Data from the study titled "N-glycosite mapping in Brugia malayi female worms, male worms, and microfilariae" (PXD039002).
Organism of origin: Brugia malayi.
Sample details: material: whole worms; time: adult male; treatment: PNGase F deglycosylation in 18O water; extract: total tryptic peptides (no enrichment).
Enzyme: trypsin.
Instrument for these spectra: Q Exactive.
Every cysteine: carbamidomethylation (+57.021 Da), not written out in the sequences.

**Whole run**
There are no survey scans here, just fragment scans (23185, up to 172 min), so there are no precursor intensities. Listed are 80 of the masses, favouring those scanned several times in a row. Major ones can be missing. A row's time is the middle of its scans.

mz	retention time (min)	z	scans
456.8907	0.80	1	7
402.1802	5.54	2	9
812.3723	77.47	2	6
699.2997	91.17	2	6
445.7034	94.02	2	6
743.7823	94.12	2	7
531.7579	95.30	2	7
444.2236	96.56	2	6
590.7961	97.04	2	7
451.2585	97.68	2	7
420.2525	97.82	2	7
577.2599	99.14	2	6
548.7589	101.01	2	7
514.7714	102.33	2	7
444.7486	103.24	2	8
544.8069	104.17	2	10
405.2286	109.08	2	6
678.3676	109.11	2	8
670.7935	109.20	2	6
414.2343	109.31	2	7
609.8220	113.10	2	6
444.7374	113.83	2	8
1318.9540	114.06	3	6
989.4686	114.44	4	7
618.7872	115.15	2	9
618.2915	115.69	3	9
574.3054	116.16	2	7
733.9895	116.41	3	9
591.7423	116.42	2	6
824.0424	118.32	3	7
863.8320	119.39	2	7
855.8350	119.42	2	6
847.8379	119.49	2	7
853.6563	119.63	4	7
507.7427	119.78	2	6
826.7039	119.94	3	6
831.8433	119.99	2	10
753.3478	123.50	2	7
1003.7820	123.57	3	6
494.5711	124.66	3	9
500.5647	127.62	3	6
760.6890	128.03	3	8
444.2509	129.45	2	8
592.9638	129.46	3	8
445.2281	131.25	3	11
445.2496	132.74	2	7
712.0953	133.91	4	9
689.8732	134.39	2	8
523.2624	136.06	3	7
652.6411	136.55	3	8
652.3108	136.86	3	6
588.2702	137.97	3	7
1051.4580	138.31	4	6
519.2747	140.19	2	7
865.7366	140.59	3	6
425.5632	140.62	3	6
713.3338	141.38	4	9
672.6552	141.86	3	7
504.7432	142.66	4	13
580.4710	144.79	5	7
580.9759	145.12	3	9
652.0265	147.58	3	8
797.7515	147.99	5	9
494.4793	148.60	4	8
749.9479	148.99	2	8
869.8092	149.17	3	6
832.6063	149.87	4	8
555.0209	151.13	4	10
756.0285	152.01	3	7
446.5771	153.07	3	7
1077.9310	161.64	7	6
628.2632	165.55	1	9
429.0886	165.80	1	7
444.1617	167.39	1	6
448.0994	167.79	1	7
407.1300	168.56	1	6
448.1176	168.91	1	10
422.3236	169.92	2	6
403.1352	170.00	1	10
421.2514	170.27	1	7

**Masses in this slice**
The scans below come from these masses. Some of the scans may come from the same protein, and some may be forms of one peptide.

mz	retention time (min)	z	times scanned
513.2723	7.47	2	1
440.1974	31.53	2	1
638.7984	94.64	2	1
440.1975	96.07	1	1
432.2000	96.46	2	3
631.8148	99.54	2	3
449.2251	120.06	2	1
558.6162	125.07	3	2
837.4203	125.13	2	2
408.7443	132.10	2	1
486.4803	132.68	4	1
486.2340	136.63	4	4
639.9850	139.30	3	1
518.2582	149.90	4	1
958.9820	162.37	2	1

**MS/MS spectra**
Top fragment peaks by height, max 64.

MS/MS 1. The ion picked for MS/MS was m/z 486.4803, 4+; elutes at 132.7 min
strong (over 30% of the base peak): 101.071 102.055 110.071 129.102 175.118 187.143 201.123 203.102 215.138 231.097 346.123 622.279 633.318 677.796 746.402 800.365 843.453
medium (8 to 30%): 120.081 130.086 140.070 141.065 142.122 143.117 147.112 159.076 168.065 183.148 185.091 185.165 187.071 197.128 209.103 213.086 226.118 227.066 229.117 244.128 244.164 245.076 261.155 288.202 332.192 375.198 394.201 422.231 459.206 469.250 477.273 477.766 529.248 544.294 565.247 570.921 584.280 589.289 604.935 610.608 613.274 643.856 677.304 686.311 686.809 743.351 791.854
Best candidate: ITEDLQGEEDKTN(deam)HANK
Assignment confidence: very high, 98%
Source protein: Myosin heavy chain B (MHC B), putative (Bm3307, A0A4E9FJB5)
Marked peaks:
m/z 101.07: immonium Q
m/z 102.06: immonium E
m/z 110.07: immonium H
m/z 129.10: y1-H2O
m/z 130.09: y1-NH3
m/z 147.11: y1
m/z 187.14: a2
m/z 197.13: b2-H2O
m/z 215.14: b2
m/z 244.13: y2-NH3
m/z 261.16: y2
m/z 332.19: y3
m/z 346.12: internal-TED
m/z 459.21: b4
m/z 469.25: y4
m/z 529.25: y9++
m/z 584.28: y5
m/z 610.61: y16+++
m/z 613.27: y11-H2O++
m/z 622.28: y11++
m/z 677.30: y12-H2O++
m/z 677.80: y12-NH3++
m/z 686.31: y12++
m/z 686.81: y12++ iso1
m/z 791.85: y14-NH3++
m/z 800.37: y14++

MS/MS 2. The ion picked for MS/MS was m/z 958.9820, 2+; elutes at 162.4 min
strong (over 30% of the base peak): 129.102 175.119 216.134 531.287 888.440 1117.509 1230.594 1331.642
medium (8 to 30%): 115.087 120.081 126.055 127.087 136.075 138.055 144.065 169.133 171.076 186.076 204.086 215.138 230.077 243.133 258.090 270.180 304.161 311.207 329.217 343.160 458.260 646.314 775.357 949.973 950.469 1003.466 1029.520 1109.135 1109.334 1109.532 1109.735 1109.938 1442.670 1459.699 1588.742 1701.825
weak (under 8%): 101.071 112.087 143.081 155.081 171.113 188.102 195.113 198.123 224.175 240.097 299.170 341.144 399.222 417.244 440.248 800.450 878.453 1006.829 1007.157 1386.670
Best candidate: SKLEQTLNDLEDNLER
Assignment confidence: very high, 99%
Source protein: Myosin heavy chain B (MHC B), putative (Bm3307, A0A4E9FJB5)
Marked peaks:
m/z 101.07: immonium Q
m/z 112.09: immonium R-NH3
m/z 175.12: y1
m/z 198.12: b2-H2O
m/z 215.14: internal-TL
m/z 216.13: b2
m/z 230.08: internal-ND
m/z 243.13: internal-LE
m/z 304.16: y2
m/z 311.21: b3-H2O
m/z 329.22: b3
m/z 343.16: internal-LND
m/z 417.24: y3
m/z 440.25: b4-H2O
m/z 458.26: b4
m/z 531.29: y4
m/z 646.31: y5
m/z 775.36: y6
m/z 800.45: b7
m/z 888.44: y7
m/z 949.97: parent-H2O++
m/z 950.47: parent-NH3++
m/z 1003.47: y8
m/z 1029.52: b9
m/z 1117.51: y9
m/z 1230.59: y10
m/z 1331.64: y11
m/z 1386.67: b12
m/z 1442.67: y12-NH3
m/z 1459.70: y12
m/z 1588.74: y13
m/z 1701.83: y14

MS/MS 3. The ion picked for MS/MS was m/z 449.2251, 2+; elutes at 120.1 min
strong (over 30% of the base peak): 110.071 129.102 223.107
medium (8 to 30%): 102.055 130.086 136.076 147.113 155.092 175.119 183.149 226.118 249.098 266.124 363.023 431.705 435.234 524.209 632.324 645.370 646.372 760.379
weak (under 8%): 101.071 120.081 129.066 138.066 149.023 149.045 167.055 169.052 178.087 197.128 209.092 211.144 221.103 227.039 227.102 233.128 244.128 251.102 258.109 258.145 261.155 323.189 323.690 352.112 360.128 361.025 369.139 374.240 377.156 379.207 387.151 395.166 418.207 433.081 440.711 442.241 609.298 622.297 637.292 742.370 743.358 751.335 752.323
Best candidate: HQEELNK
Assignment confidence: very high, 99%
Source protein: Myosin heavy chain B (MHC B), putative (Bm3307, A0A4E9FJB5)
Marked peaks:
m/z 101.07: immonium Q
m/z 102.06: immonium E
m/z 110.07: immonium H
m/z 129.10: y1-H2O
m/z 130.09: y1-NH3
m/z 147.11: y1
m/z 244.13: y2-NH3
m/z 249.10: b2-NH3
m/z 258.11: internal-QE
m/z 261.16: y2
m/z 266.12: b2
m/z 369.14: internal-QEE-H2O
m/z 374.24: y3
m/z 377.16: b3-H2O
m/z 387.15: internal-QEE
m/z 395.17: b3
m/z 440.71: parent-NH3++
m/z 524.21: b4
m/z 609.30: a5
m/z 632.32: y5
m/z 637.29: b5
m/z 742.37: y6-H2O
m/z 743.36: y6-NH3
m/z 751.34: b6
m/z 760.38: y6

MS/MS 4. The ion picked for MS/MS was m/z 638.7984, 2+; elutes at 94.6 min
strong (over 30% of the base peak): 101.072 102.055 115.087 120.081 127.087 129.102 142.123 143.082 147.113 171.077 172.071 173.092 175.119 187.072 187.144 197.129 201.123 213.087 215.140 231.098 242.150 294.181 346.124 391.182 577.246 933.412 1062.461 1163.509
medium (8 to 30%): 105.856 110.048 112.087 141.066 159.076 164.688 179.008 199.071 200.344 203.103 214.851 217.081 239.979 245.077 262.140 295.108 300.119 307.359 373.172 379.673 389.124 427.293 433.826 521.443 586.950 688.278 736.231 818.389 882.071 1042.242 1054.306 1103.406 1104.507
Best candidate: ITEDLQGEEDK
Assignment confidence: very high, 99%
Source protein: Myosin heavy chain B (MHC B), putative (Bm3307, A0A4E9FJB5)
Marked peaks:
m/z 101.07: immonium Q
m/z 102.06: immonium E
m/z 129.10: y1-H2O
m/z 147.11: y1
m/z 187.14: a2
m/z 197.13: b2-H2O
m/z 215.14: b2
m/z 262.14: y2
m/z 346.12: internal-TED
m/z 373.17: y3-H2O
m/z 391.18: y3
m/z 577.25: y5
m/z 688.28: y6-NH3
m/z 818.39: y7
m/z 933.41: y8
m/z 1062.46: y9
m/z 1163.51: y10

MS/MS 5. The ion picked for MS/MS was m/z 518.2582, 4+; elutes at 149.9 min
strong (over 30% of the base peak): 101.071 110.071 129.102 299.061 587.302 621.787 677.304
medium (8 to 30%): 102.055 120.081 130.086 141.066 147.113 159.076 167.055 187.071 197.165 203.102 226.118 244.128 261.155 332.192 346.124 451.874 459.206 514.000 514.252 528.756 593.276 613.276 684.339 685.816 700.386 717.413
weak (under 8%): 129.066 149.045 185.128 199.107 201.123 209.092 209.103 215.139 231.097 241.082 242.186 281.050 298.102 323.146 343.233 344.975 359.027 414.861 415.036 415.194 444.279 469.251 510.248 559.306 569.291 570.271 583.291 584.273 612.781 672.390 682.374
Relative to scan 1, this peptide measures about 127.11 Da heavier. Recurring here: scan 1's y1, y2, y3 and y4.
Best candidate: KITEDLQGEEDKTNHANK
Assignment confidence: very high, 99%
Source protein: Myosin heavy chain B (MHC B), putative (Bm3307, A0A4E9FJB5)
Marked peaks:
m/z 101.07: immonium Q
m/z 102.06: immonium E
m/z 110.07: immonium H
m/z 129.10: y1-H2O
m/z 130.09: y1-NH3
m/z 147.11: y1
m/z 159.08: internal-GE-CO
m/z 187.07: internal-GE
m/z 203.10: internal-TE-CO
m/z 209.10: internal-HA
m/z 215.14: internal-IT
m/z 231.10: internal-TE
m/z 242.19: b2
m/z 244.13: y2-NH3
m/z 261.16: y2
m/z 323.15: internal-NHA
m/z 332.19: y3
m/z 343.23: b3
m/z 346.12: internal-TED
m/z 414.86: y11+++
m/z 415.19: y11+++ iso1
m/z 459.21: internal-ITED
m/z 469.25: y4
m/z 514.00: parent-NH3++++
m/z 514.25: parent-NH3++++ iso1
m/z 528.76: y9++
m/z 559.31: a5
m/z 569.29: b5-H2O
m/z 570.27: b5-NH3
m/z 583.29: y5
m/z 584.27: y10-H2O++
m/z 587.30: b5
m/z 593.28: y10++
m/z 612.78: y11-H2O++
m/z 613.28: y11-NH3++
m/z 621.79: y11++
m/z 672.39: a6
m/z 677.30: y12-NH3++
m/z 682.37: b6-H2O
m/z 684.34: y6
m/z 685.82: y12++
m/z 700.39: b6

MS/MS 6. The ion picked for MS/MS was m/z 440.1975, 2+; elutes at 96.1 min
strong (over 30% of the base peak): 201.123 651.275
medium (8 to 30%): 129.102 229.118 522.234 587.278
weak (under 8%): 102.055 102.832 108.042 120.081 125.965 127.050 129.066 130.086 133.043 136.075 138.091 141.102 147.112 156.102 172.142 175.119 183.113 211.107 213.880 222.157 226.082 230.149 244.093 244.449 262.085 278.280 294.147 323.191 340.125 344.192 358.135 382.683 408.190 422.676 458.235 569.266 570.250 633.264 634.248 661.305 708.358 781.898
Best candidate: DLENNM(ox)K
Assignment confidence: very high, 99%
Source protein: Myosin heavy chain B (MHC B), putative (Bm3307, A0A4E9FJB5)
Marked peaks:
m/z 102.06: immonium E
m/z 129.10: y1-H2O
m/z 130.09: y1-NH3
m/z 147.11: y1
m/z 201.12: a2
m/z 211.11: b2-H2O
m/z 226.08: internal-EN-H2O
m/z 229.12: b2
m/z 230.15: y2-CH4SO
m/z 244.09: internal-EN
m/z 262.09: internal-NM(ox)
m/z 294.15: y2
m/z 340.13: internal-ENN-H2O
m/z 344.19: y3-CH4SO
m/z 358.14: internal-ENN
m/z 382.68: y6++
m/z 408.19: y3
m/z 458.24: y4-CH4SO
m/z 522.23: y4
m/z 587.28: y5-CH4SO
m/z 633.26: y5-H2O
m/z 634.25: y5-NH3
m/z 651.28: y5

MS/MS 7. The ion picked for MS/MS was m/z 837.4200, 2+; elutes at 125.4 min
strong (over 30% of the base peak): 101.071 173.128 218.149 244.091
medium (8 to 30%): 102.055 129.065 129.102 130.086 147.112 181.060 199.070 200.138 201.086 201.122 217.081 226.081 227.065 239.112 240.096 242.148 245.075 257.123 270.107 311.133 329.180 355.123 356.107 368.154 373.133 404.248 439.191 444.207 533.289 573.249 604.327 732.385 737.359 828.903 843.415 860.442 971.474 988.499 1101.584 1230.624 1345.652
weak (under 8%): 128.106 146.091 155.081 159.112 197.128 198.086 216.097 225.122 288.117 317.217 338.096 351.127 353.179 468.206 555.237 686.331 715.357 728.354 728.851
Best candidate: SLQDELQQQAESVAK
Assignment confidence: very high, 99%
Source protein: Myosin heavy chain B (MHC B), putative (Bm3307, A0A4E9FJB5)
Marked peaks:
m/z 101.07: immonium Q
m/z 102.06: immonium E
m/z 129.10: y1-H2O
m/z 130.09: y1-NH3
m/z 147.11: y1
m/z 173.13: a2
m/z 199.07: internal-ES-H2O
m/z 200.14: y2-H2O
m/z 201.09: internal-AE
m/z 201.12: b2
m/z 216.10: internal-QD-CO
m/z 217.08: internal-ES
m/z 218.15: y2
m/z 227.07: internal-DE-H2O
m/z 242.15: internal-LQ
m/z 244.09: internal-QD
m/z 245.08: internal-DE
m/z 257.12: internal-QQ
m/z 270.11: internal-AES-H2O
m/z 288.12: internal-AES
m/z 317.22: y3
m/z 329.18: b3
m/z 355.12: internal-QDE-H2O
m/z 373.13: internal-QDE
m/z 404.25: y4
m/z 444.21: b4
m/z 533.29: y5
m/z 555.24: b5-H2O
m/z 573.25: b5
m/z 604.33: y6
m/z 686.33: b6
m/z 715.36: y7-NH3
m/z 728.35: y13-H2O++
m/z 728.85: y13-NH3++
m/z 732.39: y7
m/z 737.36: y13++
m/z 828.90: parent-NH3++
m/z 843.42: y8-NH3
m/z 860.44: y8
m/z 971.47: y9-NH3
m/z 988.50: y9
m/z 1101.58: y10
m/z 1230.62: y11
m/z 1345.65: y12

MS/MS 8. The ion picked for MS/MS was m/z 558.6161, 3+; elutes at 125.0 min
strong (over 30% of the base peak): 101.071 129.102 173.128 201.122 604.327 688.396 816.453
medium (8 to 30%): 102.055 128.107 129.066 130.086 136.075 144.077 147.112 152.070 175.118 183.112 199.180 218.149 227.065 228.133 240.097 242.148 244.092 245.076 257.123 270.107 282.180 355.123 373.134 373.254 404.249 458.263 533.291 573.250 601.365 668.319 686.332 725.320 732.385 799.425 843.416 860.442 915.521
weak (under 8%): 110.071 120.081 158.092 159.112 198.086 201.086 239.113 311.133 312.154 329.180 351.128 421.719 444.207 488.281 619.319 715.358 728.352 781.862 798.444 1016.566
The same neutral mass as scan 7, in a different charge state and at about the same time. The peaks in common include that scan's b6, y1, y2, y4, y5, y6, y7 and y8.
Best candidate: SLQDELQQQAESVAK
Assignment confidence: very high, 99%
Source protein: Myosin heavy chain B (MHC B), putative (Bm3307, A0A4E9FJB5)
Marked peaks:
m/z 101.07: immonium Q
m/z 102.06: immonium E
m/z 129.10: y1-H2O
m/z 130.09: y1-NH3
m/z 147.11: y1
m/z 159.11: y3++
m/z 173.13: a2
m/z 183.11: b2-H2O
m/z 201.09: internal-AE
m/z 201.12: b2
m/z 218.15: y2
m/z 227.07: internal-DE-H2O
m/z 242.15: internal-LQ
m/z 244.09: internal-QD
m/z 245.08: internal-DE
m/z 257.12: internal-QQ
m/z 312.15: b3-NH3
m/z 329.18: b3
m/z 355.12: internal-QDE-H2O
m/z 373.13: internal-QDE
m/z 404.25: y4
m/z 421.72: y8-H2O++
m/z 444.21: b4
m/z 533.29: y5
m/z 573.25: b5
m/z 604.33: y6
m/z 668.32: b6-H2O
m/z 686.33: b6
m/z 715.36: y7-NH3
m/z 728.35: y13-H2O++
m/z 732.39: y7
m/z 843.42: y8-NH3
m/z 860.44: y8

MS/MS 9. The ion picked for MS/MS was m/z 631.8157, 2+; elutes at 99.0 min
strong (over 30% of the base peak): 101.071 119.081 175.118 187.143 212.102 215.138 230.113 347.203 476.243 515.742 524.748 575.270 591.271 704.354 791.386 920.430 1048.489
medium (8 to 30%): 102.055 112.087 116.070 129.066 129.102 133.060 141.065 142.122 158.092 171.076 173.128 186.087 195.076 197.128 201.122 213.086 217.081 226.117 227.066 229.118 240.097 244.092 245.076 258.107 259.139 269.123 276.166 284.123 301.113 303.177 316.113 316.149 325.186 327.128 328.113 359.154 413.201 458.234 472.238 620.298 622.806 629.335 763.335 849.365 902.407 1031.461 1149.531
Best candidate: ITQESIDEATR
Assignment confidence: very high, 99%
Source protein: Myosin heavy chain B (MHC B), putative (Bm3307, A0A4E9FJB5)
Marked peaks:
m/z 101.07: immonium Q
m/z 102.06: immonium E
m/z 112.09: immonium R-NH3
m/z 158.09: y1-NH3
m/z 173.13: internal-SI-CO
m/z 175.12: y1
m/z 187.14: a2
m/z 197.13: b2-H2O
m/z 201.12: internal-SI
m/z 212.10: internal-TQ-H2O
m/z 215.14: b2
m/z 217.08: internal-ES
m/z 227.07: internal-DE-H2O
m/z 229.12: internal-ID
m/z 230.11: internal-TQ
m/z 240.10: internal-QE-H2O
m/z 245.08: internal-DE
m/z 258.11: internal-QE
m/z 259.14: y2-NH3
m/z 276.17: y2
m/z 316.11: internal-DEA
m/z 316.15: internal-SID
m/z 325.19: b3-H2O
m/z 347.20: y3
m/z 359.15: internal-TQE
m/z 458.23: y4-H2O
m/z 472.24: b4
m/z 476.24: y4
m/z 515.74: y9-H2O++
m/z 524.75: y9++
m/z 575.27: y10++
m/z 591.27: y5
m/z 622.81: parent-H2O++
m/z 704.35: y6
m/z 791.39: y7
m/z 920.43: y8
m/z 1031.46: y9-NH3
m/z 1048.49: y9
m/z 1149.53: y10

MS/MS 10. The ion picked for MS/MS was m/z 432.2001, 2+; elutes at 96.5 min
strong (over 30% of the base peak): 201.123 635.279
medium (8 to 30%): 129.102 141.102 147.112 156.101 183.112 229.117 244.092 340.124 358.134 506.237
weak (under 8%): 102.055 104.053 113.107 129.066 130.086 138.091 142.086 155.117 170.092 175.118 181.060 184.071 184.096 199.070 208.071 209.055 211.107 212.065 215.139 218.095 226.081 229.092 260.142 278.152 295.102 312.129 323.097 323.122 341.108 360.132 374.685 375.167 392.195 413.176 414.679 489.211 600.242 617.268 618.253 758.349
Against scan 6, the neutral mass is about 15.99 Da lighter. Shared peaks include scan 6's b2 and y1. Shifted by that mass, divided by the ion's charge: scan 6's y2 to 278.15, y3 to 392.20, y4 to 506.24, y5 to 635.28, y6++ to 374.69.
Best candidate: DLENNMK
Assignment confidence: very high, 99%
Source protein: Myosin heavy chain B (MHC B), putative (Bm3307, A0A4E9FJB5)
Marked peaks:
m/z 102.06: immonium E
m/z 104.05: immonium M
m/z 129.10: y1-H2O
m/z 130.09: y1-NH3
m/z 147.11: y1
m/z 201.12: a2
m/z 211.11: b2-H2O
m/z 226.08: internal-EN-H2O
m/z 229.09: internal-NN
m/z 229.12: b2
m/z 244.09: internal-EN
m/z 260.14: y2-H2O
m/z 278.15: y2
m/z 340.12: internal-ENN-H2O
m/z 358.13: internal-ENN
m/z 360.13: internal-NNM
m/z 374.69: y6++
m/z 375.17: y3-NH3
m/z 392.20: y3
m/z 489.21: y4-NH3
m/z 506.24: y4
m/z 617.27: y5-H2O
m/z 618.25: y5-NH3
m/z 635.28: y5

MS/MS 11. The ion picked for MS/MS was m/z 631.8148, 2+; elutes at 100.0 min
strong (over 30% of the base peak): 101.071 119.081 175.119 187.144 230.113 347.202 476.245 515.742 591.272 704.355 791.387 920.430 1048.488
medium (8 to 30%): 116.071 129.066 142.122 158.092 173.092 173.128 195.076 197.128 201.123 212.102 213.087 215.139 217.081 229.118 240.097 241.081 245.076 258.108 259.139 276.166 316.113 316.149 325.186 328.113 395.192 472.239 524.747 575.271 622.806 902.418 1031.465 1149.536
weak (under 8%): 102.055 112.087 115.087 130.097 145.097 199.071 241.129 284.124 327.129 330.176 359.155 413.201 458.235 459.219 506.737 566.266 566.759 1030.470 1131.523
The same precursor as scan 9. The peaks in common include that scan's y5, y6, y7, y8, y9, y9++, y10 and y10++.
Best candidate: ITQESIDEATR
Assignment confidence: very high, 99%
Source protein: Myosin heavy chain B (MHC B), putative (Bm3307, A0A4E9FJB5)
Marked peaks:
m/z 101.07: immonium Q
m/z 102.06: immonium E
m/z 112.09: immonium R-NH3
m/z 145.10: internal-AT-CO
m/z 158.09: y1-NH3
m/z 173.09: internal-AT
m/z 173.13: internal-SI-CO
m/z 175.12: y1
m/z 187.14: a2
m/z 197.13: b2-H2O
m/z 199.07: internal-ES-H2O
m/z 201.12: internal-SI
m/z 212.10: internal-TQ-H2O
m/z 215.14: b2
m/z 217.08: internal-ES
m/z 229.12: internal-ID
m/z 230.11: internal-TQ
m/z 240.10: internal-QE-H2O
m/z 245.08: internal-DE
m/z 258.11: internal-QE
m/z 259.14: y2-NH3
m/z 276.17: y2
m/z 316.11: internal-DEA
m/z 316.15: internal-SID
m/z 325.19: b3-H2O
m/z 330.18: y3-NH3
m/z 347.20: y3
m/z 359.16: internal-TQE
m/z 458.24: y4-H2O
m/z 459.22: y4-NH3
m/z 472.24: b4
m/z 476.25: y4
m/z 515.74: y9-H2O++
m/z 524.75: y9++
m/z 566.27: y10-H2O++
m/z 566.76: y10-NH3++
m/z 575.27: y10++
m/z 591.27: y5
m/z 622.81: parent-H2O++
m/z 704.36: y6
m/z 791.39: y7
m/z 902.42: y8-H2O
m/z 920.43: y8
m/z 1030.47: y9-H2O
m/z 1031.47: y9-NH3
m/z 1048.49: y9
m/z 1131.52: y10-H2O
m/z 1149.54: y10

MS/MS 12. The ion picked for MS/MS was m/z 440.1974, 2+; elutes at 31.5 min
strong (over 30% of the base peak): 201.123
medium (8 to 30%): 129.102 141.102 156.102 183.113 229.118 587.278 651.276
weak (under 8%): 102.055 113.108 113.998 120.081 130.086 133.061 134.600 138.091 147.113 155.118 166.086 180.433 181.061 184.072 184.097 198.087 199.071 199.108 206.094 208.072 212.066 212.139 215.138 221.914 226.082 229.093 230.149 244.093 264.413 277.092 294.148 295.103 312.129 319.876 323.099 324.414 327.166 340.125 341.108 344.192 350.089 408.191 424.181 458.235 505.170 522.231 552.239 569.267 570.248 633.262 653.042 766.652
Same precursor as scan 6, but 65 min earlier. Shared peaks include that scan's b2, y1, y2, y3, y4 and y5.
Best candidate: DLENNM(ox)K
Assignment confidence: very high, 99%
Source protein: Myosin heavy chain B (MHC B), putative (Bm3307, A0A4E9FJB5)
Marked peaks:
m/z 102.06: immonium E
m/z 129.10: y1-H2O
m/z 130.09: y1-NH3
m/z 147.11: y1
m/z 201.12: a2
m/z 226.08: internal-EN-H2O
m/z 229.09: internal-NN
m/z 229.12: b2
m/z 230.15: y2-CH4SO
m/z 244.09: internal-EN
m/z 294.15: y2
m/z 344.19: y3-CH4SO
m/z 408.19: y3
m/z 458.24: y4-CH4SO
m/z 505.17: internal-ENNM(ox)
m/z 522.23: y4
m/z 587.28: y5-CH4SO
m/z 633.26: y5-H2O
m/z 651.28: y5

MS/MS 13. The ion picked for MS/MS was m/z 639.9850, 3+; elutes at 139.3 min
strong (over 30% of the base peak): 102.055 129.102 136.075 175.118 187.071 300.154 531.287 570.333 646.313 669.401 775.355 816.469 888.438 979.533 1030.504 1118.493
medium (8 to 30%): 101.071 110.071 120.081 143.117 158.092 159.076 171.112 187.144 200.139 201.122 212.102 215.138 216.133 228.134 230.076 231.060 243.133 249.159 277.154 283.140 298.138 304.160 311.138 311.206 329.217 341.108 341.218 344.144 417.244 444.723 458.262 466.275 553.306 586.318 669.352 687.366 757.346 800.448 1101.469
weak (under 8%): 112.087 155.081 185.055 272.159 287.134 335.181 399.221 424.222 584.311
Against scan 2, this peptide measures about 0.98 Da heavier. Shared peaks include scan 2's b7, y1, y2, y3, y4, y5, y6 and y7. Shifted by that mass: that scan's b9 to 1030.50, y9 to 1118.49.
Best candidate: SKLEQTLN(deam)DLEDNLER
Assignment confidence: high, 95%
Source protein: Myosin heavy chain B (MHC B), putative (Bm3307, A0A4E9FJB5)
Marked peaks:
m/z 101.07: immonium Q
m/z 102.06: immonium E
m/z 112.09: immonium R-NH3
m/z 158.09: y1-NH3
m/z 175.12: y1
m/z 187.14: internal-TL-CO
m/z 200.14: internal-NL-CO
m/z 215.14: internal-TL
m/z 216.13: b2
m/z 228.13: internal-NL
m/z 230.08: internal-DN
m/z 231.06: internal-N(deam)D
m/z 243.13: internal-LE
m/z 287.13: y2-NH3
m/z 304.16: y2
m/z 311.21: b3-H2O
m/z 329.22: b3
m/z 335.18: b6-H2O++
m/z 344.14: internal-LN(deam)D
m/z 417.24: y3
m/z 444.72: y7++
m/z 458.26: b4
m/z 531.29: y4
m/z 586.32: b5
m/z 646.31: y5
m/z 669.35: b6-H2O
m/z 687.37: b6
m/z 757.35: y6-H2O
m/z 775.36: y6
m/z 800.45: b7
m/z 888.44: y7
m/z 1030.50: b9
m/z 1101.47: y9-NH3
m/z 1118.49: y9

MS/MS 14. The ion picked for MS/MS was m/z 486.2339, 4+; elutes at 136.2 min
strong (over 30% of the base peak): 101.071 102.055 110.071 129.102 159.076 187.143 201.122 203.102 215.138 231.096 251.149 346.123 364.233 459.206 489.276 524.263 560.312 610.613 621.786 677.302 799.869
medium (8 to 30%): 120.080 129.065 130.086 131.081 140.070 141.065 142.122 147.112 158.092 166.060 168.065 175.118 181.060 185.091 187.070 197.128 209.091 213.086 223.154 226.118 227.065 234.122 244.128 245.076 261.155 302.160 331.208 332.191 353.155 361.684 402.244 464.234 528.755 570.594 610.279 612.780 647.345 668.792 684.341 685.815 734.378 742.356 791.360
Relative to scan 1, the neutral mass is about 0.99 Da lighter. Shared peaks include scan 1's b2, b4, y1, y2 and y3. Shifted by that mass, divided by the ion's charge: scan 1's y9++ to 528.76, y11++ to 621.79, y12++ to 685.82, y14++ to 799.87, y16+++ to 610.28.
Best candidate: ITEDLQGEEDKTNHANK
Assignment confidence: very high, 99%
Source protein: Myosin heavy chain B (MHC B), putative (Bm3307, A0A4E9FJB5)
Marked peaks:
m/z 101.07: immonium Q
m/z 102.06: immonium E
m/z 110.07: immonium H
m/z 129.10: y1-H2O
m/z 130.09: y1-NH3
m/z 131.08: y2++
m/z 147.11: y1
m/z 187.14: a2
m/z 197.13: b2-H2O
m/z 215.14: b2
m/z 244.13: y2-NH3
m/z 261.16: y2
m/z 332.19: y3
m/z 346.12: internal-TED
m/z 353.16: internal-TNH
m/z 459.21: b4
m/z 464.23: y8++
m/z 528.76: y9++
m/z 610.28: y16+++
m/z 610.61: y16+++ iso1
m/z 612.78: y11-H2O++
m/z 621.79: y11++
m/z 677.30: y12-NH3++
m/z 684.34: y6
m/z 685.82: y12++
m/z 742.36: y13++
m/z 791.36: y14-NH3++
m/z 799.87: y14++

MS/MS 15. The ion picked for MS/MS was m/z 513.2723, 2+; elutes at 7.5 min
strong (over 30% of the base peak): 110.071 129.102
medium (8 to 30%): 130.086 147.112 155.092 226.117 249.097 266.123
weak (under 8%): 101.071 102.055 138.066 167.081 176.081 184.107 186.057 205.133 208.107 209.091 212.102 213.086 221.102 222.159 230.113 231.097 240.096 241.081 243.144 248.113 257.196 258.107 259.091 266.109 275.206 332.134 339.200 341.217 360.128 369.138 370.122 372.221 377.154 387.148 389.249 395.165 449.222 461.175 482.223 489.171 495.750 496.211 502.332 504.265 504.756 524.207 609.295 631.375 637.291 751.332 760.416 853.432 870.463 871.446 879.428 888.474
Against scan 3, the neutral mass is about 128.09 Da heavier. Shared peaks include that scan's b2, b3, b4, b5, b6 and y1. Shifted by that mass: that scan's y2 to 389.25 (y3 here), y3 to 502.33 (y4 here), y5 to 760.42 (y6 here), y6 to 888.47 (y7 here).
Best candidate: HQEELNKK
Assignment confidence: very high, 99%
Source protein: Myosin heavy chain B (MHC B), putative (Bm3307, A0A4E9FJB5)
Marked peaks:
m/z 101.07: immonium Q
m/z 102.06: immonium E
m/z 110.07: immonium H
m/z 129.10: y1-H2O
m/z 130.09: y1-NH3
m/z 147.11: y1
m/z 230.11: internal-QE-CO
m/z 231.10: internal-EE-CO
m/z 240.10: internal-QE-H2O
m/z 241.08: internal-EE-H2O
m/z 243.14: internal-NK
m/z 248.11: b2-H2O
m/z 249.10: b2-NH3
m/z 257.20: y2-H2O
m/z 258.11: internal-QE
m/z 259.09: internal-EE
m/z 266.12: b2
m/z 275.21: y2
m/z 369.14: internal-QEE-H2O
m/z 372.22: y3-NH3
m/z 377.15: b3-H2O
m/z 387.15: internal-QEE
m/z 389.25: y3
m/z 395.17: b3
m/z 496.21: a4
m/z 502.33: y4
m/z 504.27: parent-H2O++
m/z 504.76: parent-NH3++
m/z 524.21: b4
m/z 609.30: a5
m/z 631.38: y5
m/z 637.29: b5
m/z 751.33: b6
m/z 760.42: y6
m/z 870.46: y7-H2O
m/z 871.45: y7-NH3
m/z 879.43: b7
m/z 888.47: y7

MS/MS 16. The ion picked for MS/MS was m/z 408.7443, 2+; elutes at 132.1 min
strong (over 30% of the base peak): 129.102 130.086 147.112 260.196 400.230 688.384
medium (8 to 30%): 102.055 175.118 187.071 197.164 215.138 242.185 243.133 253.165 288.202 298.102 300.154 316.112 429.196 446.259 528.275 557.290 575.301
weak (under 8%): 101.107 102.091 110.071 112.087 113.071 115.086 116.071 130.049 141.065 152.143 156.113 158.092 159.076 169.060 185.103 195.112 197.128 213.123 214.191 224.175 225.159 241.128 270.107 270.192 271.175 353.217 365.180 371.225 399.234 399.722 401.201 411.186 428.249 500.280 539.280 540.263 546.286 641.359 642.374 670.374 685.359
Best candidate: KLEGELK
Assignment confidence: very low, 35%
Other candidates: KIEGELK - very low, 30%; KLEGEIK - very low, 30%
Source protein: Myosin heavy chain B (MHC B), putative (Bm3307, A0A4E9FJB5)
Marked peaks under the best match:
m/z 101.11: a1
m/z 102.06: immonium E
m/z 129.10: y1-H2O
m/z 130.09: y1-NH3
m/z 147.11: y1
m/z 159.08: internal-EG-CO
m/z 169.06: internal-EG-H2O
m/z 187.07: internal-EG
m/z 214.19: a2
m/z 215.14: internal-LE-CO
m/z 224.18: b2-H2O
m/z 225.16: b2-NH3
m/z 242.19: b2
m/z 243.13: internal-LE
m/z 260.20: y2
m/z 298.10: internal-EGE-H2O
m/z 300.15: internal-LEG
m/z 316.11: internal-EGE
m/z 353.22: b3-H2O
m/z 371.23: b3
m/z 400.23: parent-NH3++
m/z 428.25: b4
m/z 429.20: internal-LEGE
m/z 446.26: y4
m/z 539.28: b5-H2O
m/z 540.26: b5-NH3
m/z 557.29: b5
m/z 575.30: y5
m/z 670.37: b6
m/z 688.38: y6

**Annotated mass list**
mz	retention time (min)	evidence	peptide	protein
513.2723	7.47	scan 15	HQEELNKK	Myosin heavy chain B (MHC B), putative (A0A4E9FJB5)
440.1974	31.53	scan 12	DLENNM(ox)K	Myosin heavy chain B (MHC B), putative (A0A4E9FJB5)
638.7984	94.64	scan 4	ITEDLQGEEDK	Myosin heavy chain B (MHC B), putative (A0A4E9FJB5)
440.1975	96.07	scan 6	DLENNM(ox)K	Myosin heavy chain B (MHC B), putative (A0A4E9FJB5)
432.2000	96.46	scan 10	DLENNMK	Myosin heavy chain B (MHC B), putative (A0A4E9FJB5)
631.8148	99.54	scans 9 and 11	ITQESIDEATR	Myosin heavy chain B (MHC B), putative (A0A4E9FJB5)
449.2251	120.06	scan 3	HQEELNK	Myosin heavy chain B (MHC B), putative (A0A4E9FJB5)
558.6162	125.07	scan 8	SLQDELQQQAESVAK	Myosin heavy chain B (MHC B), putative (A0A4E9FJB5)
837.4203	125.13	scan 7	SLQDELQQQAESVAK	Myosin heavy chain B (MHC B), putative (A0A4E9FJB5)
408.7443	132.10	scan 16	KLEGELK (I or L uncertain)	Myosin heavy chain B (MHC B), putative (A0A4E9FJB5)
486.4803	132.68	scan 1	ITEDLQGEEDKTN(deam)HANK	Myosin heavy chain B (MHC B), putative (A0A4E9FJB5)
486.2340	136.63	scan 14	ITEDLQGEEDKTNHANK	Myosin heavy chain B (MHC B), putative (A0A4E9FJB5)
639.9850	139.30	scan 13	SKLEQTLN(deam)DLEDNLER	Myosin heavy chain B (MHC B), putative (A0A4E9FJB5)
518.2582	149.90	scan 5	KITEDLQGEEDKTNHANK	Myosin heavy chain B (MHC B), putative (A0A4E9FJB5)
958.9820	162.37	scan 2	SKLEQTLNDLEDNLER	Myosin heavy chain B (MHC B), putative (A0A4E9FJB5)

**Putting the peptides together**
- Scans 1, 2, 3, 4, 5, 6, 7, 8, 9, 10, 11, 12, 13, 14, 15 and 16: 10 peptides of Myosin heavy chain B (MHC B), putative (Bm3307, A0A4E9FJB5). These scans cover residues 991-1005, 1012-1036, 1039-1054, 1068-1085 and 1089-1095 of its 1970 residues.